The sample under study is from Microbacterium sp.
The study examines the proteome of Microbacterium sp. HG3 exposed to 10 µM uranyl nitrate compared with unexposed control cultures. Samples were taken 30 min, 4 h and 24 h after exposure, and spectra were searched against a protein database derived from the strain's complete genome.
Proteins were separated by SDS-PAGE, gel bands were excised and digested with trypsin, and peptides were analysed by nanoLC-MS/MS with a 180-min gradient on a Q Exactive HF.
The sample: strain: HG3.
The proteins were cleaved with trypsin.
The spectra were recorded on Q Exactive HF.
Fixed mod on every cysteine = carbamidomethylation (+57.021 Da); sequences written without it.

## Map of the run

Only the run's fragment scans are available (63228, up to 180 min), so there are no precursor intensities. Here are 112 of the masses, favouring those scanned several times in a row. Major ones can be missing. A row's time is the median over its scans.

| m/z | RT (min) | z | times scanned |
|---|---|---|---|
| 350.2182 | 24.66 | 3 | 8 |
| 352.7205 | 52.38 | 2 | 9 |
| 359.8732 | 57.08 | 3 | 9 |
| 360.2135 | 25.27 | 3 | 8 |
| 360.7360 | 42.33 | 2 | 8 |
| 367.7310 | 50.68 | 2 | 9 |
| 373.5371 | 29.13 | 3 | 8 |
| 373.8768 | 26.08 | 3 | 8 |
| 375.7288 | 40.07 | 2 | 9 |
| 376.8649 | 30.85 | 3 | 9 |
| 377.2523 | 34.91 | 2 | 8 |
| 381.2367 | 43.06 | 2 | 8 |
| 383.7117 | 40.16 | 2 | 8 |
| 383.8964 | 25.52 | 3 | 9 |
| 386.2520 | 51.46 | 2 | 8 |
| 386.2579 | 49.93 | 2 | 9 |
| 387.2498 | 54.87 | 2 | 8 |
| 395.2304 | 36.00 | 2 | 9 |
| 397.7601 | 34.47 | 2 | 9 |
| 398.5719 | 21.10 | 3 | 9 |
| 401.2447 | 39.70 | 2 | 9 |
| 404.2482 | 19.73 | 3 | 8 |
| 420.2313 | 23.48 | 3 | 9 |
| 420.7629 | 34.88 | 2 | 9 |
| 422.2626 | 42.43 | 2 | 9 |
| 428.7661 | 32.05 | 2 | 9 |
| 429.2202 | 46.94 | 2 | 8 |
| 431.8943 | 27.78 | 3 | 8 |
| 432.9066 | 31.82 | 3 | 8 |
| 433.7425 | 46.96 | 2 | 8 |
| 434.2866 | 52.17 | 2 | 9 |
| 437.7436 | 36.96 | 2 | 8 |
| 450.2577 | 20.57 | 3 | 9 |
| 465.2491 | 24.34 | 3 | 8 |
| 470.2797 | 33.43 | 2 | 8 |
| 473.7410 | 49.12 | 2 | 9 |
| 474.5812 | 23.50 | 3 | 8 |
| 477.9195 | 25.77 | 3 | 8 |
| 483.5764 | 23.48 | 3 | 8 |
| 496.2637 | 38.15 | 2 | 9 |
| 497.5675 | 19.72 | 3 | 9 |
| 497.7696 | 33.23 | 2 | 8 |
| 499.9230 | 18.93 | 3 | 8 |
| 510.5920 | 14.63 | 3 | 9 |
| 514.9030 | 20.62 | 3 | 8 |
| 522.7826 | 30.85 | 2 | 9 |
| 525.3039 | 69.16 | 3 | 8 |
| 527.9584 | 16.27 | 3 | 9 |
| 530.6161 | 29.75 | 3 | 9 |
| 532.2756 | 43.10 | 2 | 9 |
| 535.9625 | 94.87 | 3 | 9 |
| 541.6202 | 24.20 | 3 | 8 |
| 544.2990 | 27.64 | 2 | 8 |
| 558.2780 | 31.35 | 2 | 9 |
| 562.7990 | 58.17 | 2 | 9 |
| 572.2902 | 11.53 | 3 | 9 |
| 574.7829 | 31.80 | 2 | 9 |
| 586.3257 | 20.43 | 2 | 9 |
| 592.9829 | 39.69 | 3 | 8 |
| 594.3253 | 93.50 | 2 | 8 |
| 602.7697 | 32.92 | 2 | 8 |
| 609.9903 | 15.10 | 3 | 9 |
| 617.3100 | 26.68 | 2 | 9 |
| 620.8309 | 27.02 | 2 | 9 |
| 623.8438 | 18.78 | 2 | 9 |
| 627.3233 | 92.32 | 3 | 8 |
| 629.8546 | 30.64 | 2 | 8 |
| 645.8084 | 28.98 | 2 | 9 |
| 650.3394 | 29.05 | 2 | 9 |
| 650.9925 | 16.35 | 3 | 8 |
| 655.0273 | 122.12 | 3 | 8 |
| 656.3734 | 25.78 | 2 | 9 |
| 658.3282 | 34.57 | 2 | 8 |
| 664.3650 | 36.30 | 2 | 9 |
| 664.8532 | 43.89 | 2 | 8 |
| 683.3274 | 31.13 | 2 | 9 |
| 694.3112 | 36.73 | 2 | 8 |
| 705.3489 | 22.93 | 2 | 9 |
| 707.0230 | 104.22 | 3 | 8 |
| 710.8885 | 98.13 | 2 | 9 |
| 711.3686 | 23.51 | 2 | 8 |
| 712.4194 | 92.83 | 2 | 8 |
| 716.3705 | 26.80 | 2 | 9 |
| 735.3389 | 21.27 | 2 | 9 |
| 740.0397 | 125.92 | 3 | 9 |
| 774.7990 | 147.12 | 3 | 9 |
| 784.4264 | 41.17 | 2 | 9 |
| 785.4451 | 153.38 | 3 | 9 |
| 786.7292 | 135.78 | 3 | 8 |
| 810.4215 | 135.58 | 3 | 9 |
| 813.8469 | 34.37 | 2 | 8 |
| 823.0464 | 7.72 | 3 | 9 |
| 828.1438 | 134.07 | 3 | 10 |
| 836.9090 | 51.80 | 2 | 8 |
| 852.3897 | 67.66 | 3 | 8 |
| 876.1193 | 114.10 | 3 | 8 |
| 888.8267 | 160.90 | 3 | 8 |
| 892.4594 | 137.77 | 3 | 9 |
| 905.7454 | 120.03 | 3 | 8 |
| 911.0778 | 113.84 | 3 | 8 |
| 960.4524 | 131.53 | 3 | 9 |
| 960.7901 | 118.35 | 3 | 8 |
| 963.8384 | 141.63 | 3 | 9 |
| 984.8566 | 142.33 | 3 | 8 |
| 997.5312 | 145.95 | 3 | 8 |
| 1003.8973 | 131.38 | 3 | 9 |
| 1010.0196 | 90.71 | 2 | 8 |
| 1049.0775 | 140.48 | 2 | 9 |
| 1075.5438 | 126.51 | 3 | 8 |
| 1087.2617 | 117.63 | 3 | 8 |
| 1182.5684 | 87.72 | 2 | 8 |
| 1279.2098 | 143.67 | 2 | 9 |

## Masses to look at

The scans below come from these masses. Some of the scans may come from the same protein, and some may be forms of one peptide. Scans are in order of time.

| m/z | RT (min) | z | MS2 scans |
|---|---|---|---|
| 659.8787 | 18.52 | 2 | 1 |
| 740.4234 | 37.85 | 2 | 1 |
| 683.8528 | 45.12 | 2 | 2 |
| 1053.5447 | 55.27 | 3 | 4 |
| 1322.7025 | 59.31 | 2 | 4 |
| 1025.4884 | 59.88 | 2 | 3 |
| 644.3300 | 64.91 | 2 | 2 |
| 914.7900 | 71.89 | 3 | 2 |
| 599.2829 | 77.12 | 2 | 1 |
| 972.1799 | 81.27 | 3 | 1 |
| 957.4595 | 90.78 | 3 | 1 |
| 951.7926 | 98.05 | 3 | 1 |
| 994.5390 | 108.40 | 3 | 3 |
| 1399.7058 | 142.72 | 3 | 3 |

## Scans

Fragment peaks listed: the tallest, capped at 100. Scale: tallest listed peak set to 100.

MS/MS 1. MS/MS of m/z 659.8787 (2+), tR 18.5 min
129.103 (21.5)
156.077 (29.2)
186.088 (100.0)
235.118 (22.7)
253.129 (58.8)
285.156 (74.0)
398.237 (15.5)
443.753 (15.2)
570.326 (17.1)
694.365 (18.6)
Assigned peaks: y1 at 156.077, b2 at 186.088, y2-H2O at 235.118, y2 at 253.129, b3 at 285.156, b4 at 398.237
Suggested sequence: GQVIVKPGSVTPH, 99%

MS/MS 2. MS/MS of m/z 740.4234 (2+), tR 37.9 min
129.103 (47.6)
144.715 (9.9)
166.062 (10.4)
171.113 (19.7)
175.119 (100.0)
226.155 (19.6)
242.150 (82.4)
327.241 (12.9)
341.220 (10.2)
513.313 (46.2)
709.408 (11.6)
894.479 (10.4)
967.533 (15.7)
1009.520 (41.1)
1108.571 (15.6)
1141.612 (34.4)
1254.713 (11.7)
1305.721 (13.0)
Assigned peaks: b2 at 171.113, y1 at 175.119, b3 at 242.150, internal GALV at 341.220, y4 at 513.313, y6-NH3 at 709.408, y8-NH3 at 894.479, b10 at 967.533, y9-NH3 at 1009.520, y10-NH3 at 1108.571, b13 at 1305.721
Suggested sequence: IGALVDANGRPQLR, 90%

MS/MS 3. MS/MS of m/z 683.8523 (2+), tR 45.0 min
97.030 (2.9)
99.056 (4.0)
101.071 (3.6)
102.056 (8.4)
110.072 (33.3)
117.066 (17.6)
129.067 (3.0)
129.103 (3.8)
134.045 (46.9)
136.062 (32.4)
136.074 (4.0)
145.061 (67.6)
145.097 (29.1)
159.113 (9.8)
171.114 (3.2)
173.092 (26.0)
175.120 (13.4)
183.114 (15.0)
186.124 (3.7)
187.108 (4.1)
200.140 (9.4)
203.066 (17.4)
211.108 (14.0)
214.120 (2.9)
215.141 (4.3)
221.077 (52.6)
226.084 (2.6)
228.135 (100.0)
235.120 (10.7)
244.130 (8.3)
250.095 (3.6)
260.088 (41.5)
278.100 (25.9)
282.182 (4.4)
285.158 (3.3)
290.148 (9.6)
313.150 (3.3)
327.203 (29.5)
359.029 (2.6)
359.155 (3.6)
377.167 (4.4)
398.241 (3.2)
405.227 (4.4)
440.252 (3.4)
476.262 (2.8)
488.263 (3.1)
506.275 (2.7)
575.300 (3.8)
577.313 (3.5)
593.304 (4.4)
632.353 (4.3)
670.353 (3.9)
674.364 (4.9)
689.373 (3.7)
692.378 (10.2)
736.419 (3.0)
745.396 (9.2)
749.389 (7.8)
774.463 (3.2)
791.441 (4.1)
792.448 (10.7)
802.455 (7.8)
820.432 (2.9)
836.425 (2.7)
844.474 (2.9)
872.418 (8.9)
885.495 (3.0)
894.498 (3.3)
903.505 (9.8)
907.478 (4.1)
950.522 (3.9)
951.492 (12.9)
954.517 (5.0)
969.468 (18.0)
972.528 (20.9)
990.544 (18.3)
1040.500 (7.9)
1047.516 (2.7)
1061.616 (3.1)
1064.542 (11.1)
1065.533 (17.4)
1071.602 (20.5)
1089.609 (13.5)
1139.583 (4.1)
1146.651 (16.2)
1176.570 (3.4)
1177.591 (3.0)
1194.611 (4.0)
Assigned peaks: imm. H at 110.072, internal GS-CO at 117.066, y1 at 134.045, internal GS at 145.061, internal SV-CO at 159.113, internal VA at 171.114, internal NV-CO at 186.124, internal SV at 187.108, a2 at 200.140, y2-H2O at 203.066, b2-NH3 at 211.108, internal NV at 214.120, internal LT at 215.141, y2 at 221.077, b2 at 228.135, internal PH at 235.120, internal SVG at 244.130, y3-H2O at 260.088, y3 at 278.100, internal NVA at 285.158, b3 at 327.203, y4-H2O at 359.155, y4 at 377.167, b4 at 398.241, internal VAPH at 405.227, internal PHGLT at 506.275, internal PHGLTS at 593.304, b6 at 632.353, b7 at 689.373, a8 at 774.463, b8 at 802.455, y9 at 872.418, b9-H2O at 885.495, b9 at 903.505, y10 at 969.468, b10-H2O at 972.528, b10 at 990.544, y11 at 1040.500, a11 at 1061.616, b11-H2O at 1071.602, b11 at 1089.609, y12 at 1139.583
Suggested sequence: LNVAPHGLTSVGSD, 99%

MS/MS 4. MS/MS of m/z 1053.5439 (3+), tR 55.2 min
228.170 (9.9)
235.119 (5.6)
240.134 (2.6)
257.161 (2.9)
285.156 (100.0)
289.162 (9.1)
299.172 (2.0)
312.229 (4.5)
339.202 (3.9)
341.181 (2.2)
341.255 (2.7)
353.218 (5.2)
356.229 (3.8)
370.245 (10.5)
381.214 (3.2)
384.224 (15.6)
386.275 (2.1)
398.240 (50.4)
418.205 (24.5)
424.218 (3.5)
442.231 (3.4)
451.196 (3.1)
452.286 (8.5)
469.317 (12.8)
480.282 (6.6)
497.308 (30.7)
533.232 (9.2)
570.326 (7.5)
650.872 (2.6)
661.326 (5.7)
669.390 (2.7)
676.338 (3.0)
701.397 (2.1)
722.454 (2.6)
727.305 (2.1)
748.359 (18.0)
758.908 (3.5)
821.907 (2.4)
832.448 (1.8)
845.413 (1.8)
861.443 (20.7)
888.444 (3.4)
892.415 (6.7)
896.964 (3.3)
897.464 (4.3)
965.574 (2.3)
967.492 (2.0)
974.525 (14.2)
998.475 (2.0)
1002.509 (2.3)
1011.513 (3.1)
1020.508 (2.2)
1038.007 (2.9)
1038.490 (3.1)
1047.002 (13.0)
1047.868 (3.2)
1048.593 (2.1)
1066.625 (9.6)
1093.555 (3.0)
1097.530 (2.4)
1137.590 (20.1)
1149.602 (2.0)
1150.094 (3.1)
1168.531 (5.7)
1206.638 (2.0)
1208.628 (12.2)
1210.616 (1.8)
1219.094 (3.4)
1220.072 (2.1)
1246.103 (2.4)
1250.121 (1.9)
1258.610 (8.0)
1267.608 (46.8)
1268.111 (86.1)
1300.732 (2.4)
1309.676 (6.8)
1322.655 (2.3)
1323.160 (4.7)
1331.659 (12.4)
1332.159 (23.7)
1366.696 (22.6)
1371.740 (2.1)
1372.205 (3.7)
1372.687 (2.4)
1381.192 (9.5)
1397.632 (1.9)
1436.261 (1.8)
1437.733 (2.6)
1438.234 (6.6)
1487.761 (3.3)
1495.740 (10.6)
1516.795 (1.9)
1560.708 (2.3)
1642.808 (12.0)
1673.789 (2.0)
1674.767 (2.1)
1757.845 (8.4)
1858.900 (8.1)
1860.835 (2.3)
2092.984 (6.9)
Against scan 1, the neutral mass is about 1839.87 Da heavier. The peaks in common include scan 1's b3 and b4. Moved by the same mass: that scan's y2 to 2092.984 (y19 here).
Assigned peaks: internal VK at 228.170, internal PH at 235.119, a3 at 257.161, b3 at 285.156, y3 at 289.162, internal VIV at 312.229, internal PGSV at 341.181, internal IVK at 341.255, b7-NH3^2+ at 353.218, a4 at 370.245, b4-NH3 at 381.214, b4 at 398.240, y4 at 418.205, internal PGSVT at 442.231, internal PHTD at 451.196, a5 at 469.317, b5-NH3 at 480.282, b5 at 497.308, y5 at 533.232, b13^2+ at 650.872, y6 at 661.326, b14^2+ at 701.397, b7 at 722.454, internal PHTDFE at 727.305, y7 at 748.359, b15^2+ at 758.908, y15^2+ at 821.907, b16^2+ at 832.448, y8 at 861.443, b17-NH3^2+ at 888.444, b17^2+ at 896.964, b17^2+ isotope at 897.464, b10 at 965.574, b19-NH3^2+ at 967.492, y9 at 974.525, y18^2+ at 998.475, b20-H2O^2+ at 1002.509, b20^2+ at 1011.513, y19-NH3^2+ at 1038.490, y19^2+ at 1047.002, precursor-NH3^3+ at 1047.868, b11 at 1066.625, y20^2+ at 1097.530, y10 at 1137.590, b22^2+ at 1149.602, b22^2+ isotope at 1150.094, y11 at 1208.628, y23^2+ at 1219.094, y24-H2O^2+ at 1258.610, y24^2+ at 1267.608, y24^2+ isotope at 1268.111, b13 at 1300.732, y12 at 1309.676, y25-H2O^2+ at 1322.655, y25-H2O^2+ isotope at 1323.160, y25^2+ at 1331.659, y25^2+ isotope at 1332.159, y13 at 1366.696, y26-NH3^2+ at 1372.687, y26^2+ at 1381.192, y27^2+ at 1437.733, y27^2+ isotope at 1438.234, y14 at 1495.740, y15 at 1642.808, y16 at 1757.845, y19 at 2092.984
Suggested sequence: GQVIVKPGSVTPHTDFEGTAYILSKDEGGR, 99%

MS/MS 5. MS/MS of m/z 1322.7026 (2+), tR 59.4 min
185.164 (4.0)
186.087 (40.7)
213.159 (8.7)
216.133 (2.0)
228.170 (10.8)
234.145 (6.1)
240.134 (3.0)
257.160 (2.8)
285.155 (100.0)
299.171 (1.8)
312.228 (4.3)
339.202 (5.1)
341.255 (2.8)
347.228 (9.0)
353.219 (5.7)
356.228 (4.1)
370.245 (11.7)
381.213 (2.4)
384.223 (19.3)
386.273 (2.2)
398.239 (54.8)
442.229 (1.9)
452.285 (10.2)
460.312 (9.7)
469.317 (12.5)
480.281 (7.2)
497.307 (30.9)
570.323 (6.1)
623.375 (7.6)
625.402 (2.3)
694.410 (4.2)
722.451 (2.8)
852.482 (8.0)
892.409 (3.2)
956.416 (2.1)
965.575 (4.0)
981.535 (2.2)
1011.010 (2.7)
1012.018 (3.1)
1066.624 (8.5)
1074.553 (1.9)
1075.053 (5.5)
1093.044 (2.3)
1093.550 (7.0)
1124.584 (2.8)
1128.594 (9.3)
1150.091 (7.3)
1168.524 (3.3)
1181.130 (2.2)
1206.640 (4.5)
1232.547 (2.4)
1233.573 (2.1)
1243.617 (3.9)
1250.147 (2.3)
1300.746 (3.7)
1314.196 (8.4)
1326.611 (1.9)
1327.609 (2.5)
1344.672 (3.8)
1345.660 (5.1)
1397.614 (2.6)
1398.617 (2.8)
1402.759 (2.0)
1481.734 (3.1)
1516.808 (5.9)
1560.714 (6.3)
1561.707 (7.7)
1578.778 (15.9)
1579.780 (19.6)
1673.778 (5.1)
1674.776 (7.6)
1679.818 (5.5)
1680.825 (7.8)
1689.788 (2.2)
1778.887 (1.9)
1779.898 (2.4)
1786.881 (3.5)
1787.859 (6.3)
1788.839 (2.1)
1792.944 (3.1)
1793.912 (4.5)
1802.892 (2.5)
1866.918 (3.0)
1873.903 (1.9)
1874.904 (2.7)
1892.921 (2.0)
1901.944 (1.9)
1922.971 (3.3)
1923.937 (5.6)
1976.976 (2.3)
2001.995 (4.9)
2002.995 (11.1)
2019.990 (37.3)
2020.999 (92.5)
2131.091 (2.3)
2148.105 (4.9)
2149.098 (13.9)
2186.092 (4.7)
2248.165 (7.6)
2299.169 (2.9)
Against scan 4, this peptide measures about 514.22 Da lighter. Shared peaks include that scan's b3, b4, b5, b7, b10, b11 and b13. Shifted by that mass: scan 4's y7 to 234.145 (y2 here), y8 to 347.228 (y3 here), y9 to 460.312 (y4 here), y10 to 623.375 (y5 here), y11 to 694.410 (y6 here).
Assigned peaks: internal VI-CO at 185.164, b2 at 186.087, internal VI at 213.159, y2-H2O at 216.133, internal VK at 228.170, y2 at 234.145, a3 at 257.160, b3 at 285.155, internal VIV at 312.228, internal IVK at 341.255, y3 at 347.228, a4 at 370.245, b4-NH3 at 381.213, b4 at 398.239, internal PGSVT at 442.229, y4 at 460.312, b5-NH3 at 480.281, b5 at 497.307, y5 at 623.375, b6 at 625.402, y6 at 694.410, b7 at 722.451, y8 at 852.482, b10 at 965.575, y9 at 981.535, b11 at 1066.624, y20^2+ at 1074.553, b21^2+ at 1093.044, y10 at 1128.594, y11 at 1243.617, b13 at 1300.746, precursor-NH3^2+ at 1314.196, y12 at 1344.672, y13 at 1481.734, b15 at 1516.808, y14 at 1578.778, y14 isotope at 1579.780, y15 at 1679.818, y15 isotope at 1680.825, y16 at 1778.887, y16 isotope at 1779.898, y19-H2O at 2001.995, y19-NH3 at 2002.995, y19 at 2019.990, y20-NH3 at 2131.091, y20 at 2148.105
Suggested sequence: GQVIVKPGSVTPHTDFEGTAYILSK, 99%

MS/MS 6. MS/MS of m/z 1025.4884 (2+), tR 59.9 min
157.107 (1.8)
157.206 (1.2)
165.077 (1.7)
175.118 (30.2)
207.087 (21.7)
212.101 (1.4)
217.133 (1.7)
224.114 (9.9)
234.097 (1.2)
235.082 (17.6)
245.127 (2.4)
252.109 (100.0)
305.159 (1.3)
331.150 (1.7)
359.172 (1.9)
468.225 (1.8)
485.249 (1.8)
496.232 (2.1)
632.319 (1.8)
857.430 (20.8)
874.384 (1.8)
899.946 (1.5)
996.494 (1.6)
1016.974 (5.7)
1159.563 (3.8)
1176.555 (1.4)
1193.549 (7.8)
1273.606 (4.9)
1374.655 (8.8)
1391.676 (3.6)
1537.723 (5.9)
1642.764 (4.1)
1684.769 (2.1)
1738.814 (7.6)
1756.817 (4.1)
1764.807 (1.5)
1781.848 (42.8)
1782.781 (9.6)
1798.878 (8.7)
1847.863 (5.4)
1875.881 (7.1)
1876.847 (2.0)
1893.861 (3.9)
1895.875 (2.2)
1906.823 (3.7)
Assigned peaks: y1-H2O at 157.107, y1 at 175.118, internal NP at 212.101, internal PF-CO at 217.133, a2 at 224.114, b2-H2O at 234.097, b2-NH3 at 235.082, internal PF at 245.127, b2 at 252.109, y2-NH3 at 305.159, b3-H2O at 331.150, internal NPF at 359.172, y3-NH3 at 468.225, y3 at 485.249, b4 at 496.232, y4 at 632.319, y6 at 857.430, b7 at 874.384, y13^2+ at 899.946, y7-NH3 at 996.494, precursor-NH3^2+ at 1016.974, y8-NH3 at 1159.563, b9 at 1193.549, y9-NH3 at 1273.606, y10-NH3 at 1374.655, y10 at 1391.676, y11-NH3 at 1537.723, y12-NH3 at 1684.769, y13-NH3 at 1781.848, y13 at 1798.878, a14 at 1847.863, b14 at 1875.881, y14-NH3 at 1895.875
Suggested sequence: HNPFYTNYRPQFYFR, 99%

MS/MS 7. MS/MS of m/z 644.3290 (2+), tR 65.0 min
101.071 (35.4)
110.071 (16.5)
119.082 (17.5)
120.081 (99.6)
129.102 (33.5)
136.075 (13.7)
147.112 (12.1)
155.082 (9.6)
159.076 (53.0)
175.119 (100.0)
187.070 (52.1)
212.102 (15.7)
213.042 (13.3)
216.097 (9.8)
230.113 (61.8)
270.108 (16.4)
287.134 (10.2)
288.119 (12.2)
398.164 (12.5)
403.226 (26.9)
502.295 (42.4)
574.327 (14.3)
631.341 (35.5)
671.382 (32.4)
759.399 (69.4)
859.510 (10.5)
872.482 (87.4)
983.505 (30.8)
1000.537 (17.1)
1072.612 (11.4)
Assigned peaks: imm. Q at 101.071, a2 at 159.076, y1 at 175.119, b2 at 187.070, internal TQ-H2O at 212.102, internal TQ at 230.113, b3-H2O at 270.108, b3 at 288.119, b4-H2O at 398.164, y3 at 403.226, y4 at 502.295, y5 at 631.341, y6 at 759.399, y7 at 872.482, y8-NH3 at 983.505, y8 at 1000.537
Suggested sequence: DATQLQEVLDR, 99%

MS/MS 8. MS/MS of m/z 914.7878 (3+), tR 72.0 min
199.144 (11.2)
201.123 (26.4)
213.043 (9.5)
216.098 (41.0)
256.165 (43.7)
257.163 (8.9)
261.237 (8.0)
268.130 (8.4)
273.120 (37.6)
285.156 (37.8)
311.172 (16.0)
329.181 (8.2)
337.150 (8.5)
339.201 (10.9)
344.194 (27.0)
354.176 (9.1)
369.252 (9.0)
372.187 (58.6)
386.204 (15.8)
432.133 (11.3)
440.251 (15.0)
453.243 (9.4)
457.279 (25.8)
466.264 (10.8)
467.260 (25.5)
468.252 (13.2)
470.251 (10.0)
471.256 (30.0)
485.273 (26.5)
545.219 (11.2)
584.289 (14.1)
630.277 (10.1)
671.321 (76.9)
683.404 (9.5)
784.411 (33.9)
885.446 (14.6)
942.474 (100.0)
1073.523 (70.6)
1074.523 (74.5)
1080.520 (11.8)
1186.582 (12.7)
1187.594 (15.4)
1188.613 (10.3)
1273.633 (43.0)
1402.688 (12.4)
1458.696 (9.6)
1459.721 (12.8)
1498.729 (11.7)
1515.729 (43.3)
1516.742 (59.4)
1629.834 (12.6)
Assigned peaks: internal VV at 199.144, b2 at 201.123, internal SQ at 216.098, internal GVV at 256.165, internal SQG at 273.120, internal QGV at 285.156, b3-H2O at 311.172, b3 at 329.181, internal SQGV at 372.187, b4 at 386.204, a5 at 457.279, b5-H2O at 467.260, b5-NH3 at 468.252, y4 at 470.251, b5 at 485.273, y6 at 584.289, y7 at 671.321, b7 at 683.404, y8 at 784.411, y9 at 885.446, y10 at 942.474, y11 at 1073.523, y11 isotope at 1074.523, y12 at 1186.582, y12 isotope at 1187.594, y13 at 1273.633, y16 at 1458.696, y17-NH3 at 1498.729, y17 at 1515.729, y17 isotope at 1516.742
Suggested sequence: ISQGVVVGDGSDIGGGASIMGTLSGGGTHR, 99%

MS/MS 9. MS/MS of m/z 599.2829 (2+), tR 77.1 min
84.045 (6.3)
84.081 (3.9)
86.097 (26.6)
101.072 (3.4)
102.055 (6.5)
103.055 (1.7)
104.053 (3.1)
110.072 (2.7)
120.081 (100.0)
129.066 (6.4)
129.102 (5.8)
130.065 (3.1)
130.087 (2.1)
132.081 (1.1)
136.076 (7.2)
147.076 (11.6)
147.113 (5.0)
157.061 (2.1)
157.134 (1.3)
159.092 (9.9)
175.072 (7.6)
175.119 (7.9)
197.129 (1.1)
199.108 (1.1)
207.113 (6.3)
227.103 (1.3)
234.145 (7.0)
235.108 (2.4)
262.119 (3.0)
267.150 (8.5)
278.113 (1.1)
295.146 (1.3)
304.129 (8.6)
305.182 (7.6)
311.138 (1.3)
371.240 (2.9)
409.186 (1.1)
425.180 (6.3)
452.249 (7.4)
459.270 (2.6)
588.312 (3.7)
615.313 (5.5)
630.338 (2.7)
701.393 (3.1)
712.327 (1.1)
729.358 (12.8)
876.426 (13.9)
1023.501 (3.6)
Assigned peaks: imm. K-NH3 at 84.081, imm. F at 120.081, y1-H2O at 129.102, y1-NH3 at 130.087, imm. Y at 136.076, a2 at 147.076, y1 at 147.113, b2-H2O at 157.061, b2 at 175.072, internal SF-CO at 207.113, y2 at 234.145, internal SF at 235.108, internal FN at 262.119, internal FF-CO at 267.150, internal NY at 278.113, internal FF at 295.146, b3-H2O at 304.129, y3 at 305.182, internal YF at 311.138, internal FFN at 409.186, internal FNY at 425.180, y4 at 452.249, y5 at 615.313, y6-NH3 at 712.327, y6 at 729.358, y7 at 876.426, y8 at 1023.501
Suggested sequence: SSFFNYFASK, 99%

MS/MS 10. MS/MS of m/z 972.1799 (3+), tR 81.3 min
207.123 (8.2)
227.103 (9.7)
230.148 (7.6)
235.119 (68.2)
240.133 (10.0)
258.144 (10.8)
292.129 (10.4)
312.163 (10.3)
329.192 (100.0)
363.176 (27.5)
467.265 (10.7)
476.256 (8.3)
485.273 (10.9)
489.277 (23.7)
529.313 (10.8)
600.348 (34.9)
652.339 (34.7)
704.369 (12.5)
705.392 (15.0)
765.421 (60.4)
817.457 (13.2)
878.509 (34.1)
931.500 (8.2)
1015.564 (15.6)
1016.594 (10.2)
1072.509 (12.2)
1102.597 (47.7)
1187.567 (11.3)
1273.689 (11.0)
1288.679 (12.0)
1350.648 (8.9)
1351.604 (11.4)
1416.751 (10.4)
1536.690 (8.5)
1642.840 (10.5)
Assigned peaks: internal AVS-H2O at 240.133, internal AVS at 258.144, internal PHQ at 363.176, y5 at 489.277, y6 at 652.339, b6 at 704.369, y7 at 765.421, b7 at 817.457, y8 at 878.509, y9 at 1015.564, y10 at 1102.597, y11 at 1288.679, y13 at 1416.751, y15 at 1642.840
Suggested sequence: LLDPHQITKPEPEGAWSHLLYAVSGR, 90%

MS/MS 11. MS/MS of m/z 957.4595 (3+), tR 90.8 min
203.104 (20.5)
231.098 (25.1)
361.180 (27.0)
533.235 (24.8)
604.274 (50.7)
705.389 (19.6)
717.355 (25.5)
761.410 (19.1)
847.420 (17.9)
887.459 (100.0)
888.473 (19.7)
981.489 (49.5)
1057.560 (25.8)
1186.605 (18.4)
Assigned peaks: y3 at 361.180, y5 at 533.235, y6 at 604.274, y7 at 717.355, b6 at 761.410, y9 at 887.459, b8 at 981.489, y11 at 1057.560, y12 at 1186.605
Suggested sequence: TRFWLGGYGPAM[Oxidation]DGSAEGIGLLAGDEGR at M+1, 90%

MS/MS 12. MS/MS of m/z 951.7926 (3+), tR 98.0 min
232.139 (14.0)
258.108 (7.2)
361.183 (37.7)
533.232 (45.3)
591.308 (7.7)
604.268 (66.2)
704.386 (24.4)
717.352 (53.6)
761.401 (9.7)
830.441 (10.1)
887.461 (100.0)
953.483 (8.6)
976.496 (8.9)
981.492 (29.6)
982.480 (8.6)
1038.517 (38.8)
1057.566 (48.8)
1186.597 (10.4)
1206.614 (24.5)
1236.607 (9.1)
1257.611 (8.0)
Assigned peaks: y2 at 232.139, internal AEG at 258.108, y3 at 361.183, y5 at 533.232, b4 at 591.308, y6 at 604.268, b5 at 704.386, y7 at 717.352, b6 at 761.401, y8 at 830.441, y9 at 887.461, b8 at 981.492, b9 at 1038.517, y11 at 1057.566, y12 at 1186.597, b11 at 1206.614
Suggested sequence: TRFWLGGYGPAMDGSAEGIGLLAGDEGR, 99%

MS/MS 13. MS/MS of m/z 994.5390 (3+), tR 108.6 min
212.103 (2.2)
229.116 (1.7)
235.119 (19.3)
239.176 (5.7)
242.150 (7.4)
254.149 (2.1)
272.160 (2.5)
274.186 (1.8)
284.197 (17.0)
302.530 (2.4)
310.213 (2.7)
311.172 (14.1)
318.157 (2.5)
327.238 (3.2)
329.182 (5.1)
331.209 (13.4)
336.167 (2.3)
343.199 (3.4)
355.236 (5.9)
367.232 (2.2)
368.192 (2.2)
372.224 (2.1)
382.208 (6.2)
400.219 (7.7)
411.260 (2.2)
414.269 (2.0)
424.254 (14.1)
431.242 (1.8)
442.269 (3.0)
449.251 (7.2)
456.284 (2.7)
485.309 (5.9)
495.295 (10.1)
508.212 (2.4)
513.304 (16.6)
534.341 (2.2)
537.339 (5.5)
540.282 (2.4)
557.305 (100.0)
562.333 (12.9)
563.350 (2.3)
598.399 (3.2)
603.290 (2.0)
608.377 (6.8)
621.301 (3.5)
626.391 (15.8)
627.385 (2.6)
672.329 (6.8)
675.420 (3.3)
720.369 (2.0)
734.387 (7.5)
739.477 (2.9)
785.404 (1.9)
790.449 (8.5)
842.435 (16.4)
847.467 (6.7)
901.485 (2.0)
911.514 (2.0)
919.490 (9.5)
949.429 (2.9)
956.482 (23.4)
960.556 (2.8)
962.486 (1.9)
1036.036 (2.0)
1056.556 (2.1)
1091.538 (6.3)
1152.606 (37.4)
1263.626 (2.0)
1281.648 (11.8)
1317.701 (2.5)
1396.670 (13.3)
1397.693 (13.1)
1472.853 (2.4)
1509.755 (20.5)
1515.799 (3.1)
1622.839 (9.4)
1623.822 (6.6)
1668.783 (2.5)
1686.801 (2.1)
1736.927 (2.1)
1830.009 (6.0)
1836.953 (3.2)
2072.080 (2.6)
Assigned peaks: internal PH at 235.119, internal GIA at 242.150, internal IAS-H2O at 254.149, internal IAS at 272.160, y2 at 274.186, b3 at 284.197, internal PVN at 311.172, internal PHT-H2O at 318.157, a4 at 327.238, internal GIAS at 329.182, y3 at 331.209, internal PHT at 336.167, internal IASA at 343.199, b4 at 355.236, internal PVNG at 368.192, a5 at 414.269, b5-H2O at 424.254, b5 at 442.269, internal PHTL at 449.251, a6 at 485.309, b6-H2O at 495.295, b6 at 513.304, y5-NH3 at 540.282, y5 at 557.305, internal PHTLI at 562.333, b7-H2O at 608.377, b7 at 626.391, y6 at 672.329, internal PHTLIL at 675.420, b8 at 739.477, y7 at 785.404, y8 at 842.435, b10 at 911.514, y9 at 956.482, y19^2+ at 1036.036, y11 at 1152.606, y12-H2O at 1263.626, y12 at 1281.648, b26-NH3^2+ at 1317.701, y13 at 1396.670, b15 at 1472.853, y14 at 1509.755, y15 at 1622.839, b18 at 1830.009, y17 at 1836.953
Suggested sequence: LGIASALLGDPHTLILDEPVNGLDPEGVR, 99%

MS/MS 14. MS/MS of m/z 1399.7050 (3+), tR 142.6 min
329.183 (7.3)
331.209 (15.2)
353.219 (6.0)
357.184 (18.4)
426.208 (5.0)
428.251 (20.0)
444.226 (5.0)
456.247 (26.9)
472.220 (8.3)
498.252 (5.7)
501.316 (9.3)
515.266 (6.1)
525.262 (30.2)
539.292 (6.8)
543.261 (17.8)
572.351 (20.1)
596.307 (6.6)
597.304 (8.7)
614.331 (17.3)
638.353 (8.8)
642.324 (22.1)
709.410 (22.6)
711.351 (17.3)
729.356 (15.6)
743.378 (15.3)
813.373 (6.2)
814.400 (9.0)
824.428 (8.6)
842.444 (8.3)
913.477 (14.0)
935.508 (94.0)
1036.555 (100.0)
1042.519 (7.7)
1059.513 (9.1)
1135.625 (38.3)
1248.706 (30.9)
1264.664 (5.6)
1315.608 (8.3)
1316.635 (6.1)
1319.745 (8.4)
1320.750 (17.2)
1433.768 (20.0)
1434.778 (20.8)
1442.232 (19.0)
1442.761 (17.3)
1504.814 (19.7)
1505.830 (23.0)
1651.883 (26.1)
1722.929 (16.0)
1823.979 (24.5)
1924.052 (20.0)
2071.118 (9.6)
Assigned peaks: -
Suggested sequence: unidentified

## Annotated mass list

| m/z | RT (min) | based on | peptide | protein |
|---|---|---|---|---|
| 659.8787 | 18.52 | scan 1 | GQVIVKPGSVTPH | tuf |
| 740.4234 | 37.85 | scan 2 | IGALVDANGRPQLR | - |
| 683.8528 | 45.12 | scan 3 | LNVAPHGLTSVGSD | - |
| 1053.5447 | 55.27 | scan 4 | GQVIVKPGSVTPHTDFEGTAYILSKDEGGR | tuf |
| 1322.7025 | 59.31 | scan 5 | GQVIVKPGSVTPHTDFEGTAYILSK | tuf |
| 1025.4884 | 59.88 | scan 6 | HNPFYTNYRPQFYFR | tuf |
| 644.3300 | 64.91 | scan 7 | DATQLQEVLDR | - |
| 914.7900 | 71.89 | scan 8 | ISQGVVVGDGSDIGGGASIMGTLSGGGTHR | - |
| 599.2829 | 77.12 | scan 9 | SSFFNYFASK | TetR/AcrR family transcriptional regulator (A0AAJ5SJE1) |
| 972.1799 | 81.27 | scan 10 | LLDPHQITKPEPEGAWSHLLYAVSGR | - |
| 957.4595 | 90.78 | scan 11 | TRFWLGGYGPAM[Oxidation]DGSAEGIGLLAGDEGR at M+1 | - |
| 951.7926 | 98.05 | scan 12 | TRFWLGGYGPAMDGSAEGIGLLAGDEGR | - |
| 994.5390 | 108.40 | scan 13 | LGIASALLGDPHTLILDEPVNGLDPEGVR | ABC transporter ATP-binding protein (A0ACD4B3V4) |
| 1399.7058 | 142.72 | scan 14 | no label | - |

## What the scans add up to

- Scans 1, 4, 5 and 6: 4 peptides of Elongation factor Tu (tuf, A0ACD4B3X4, Microbacterium maritypicum). These scans cover residues 292-336 of its 396 residues.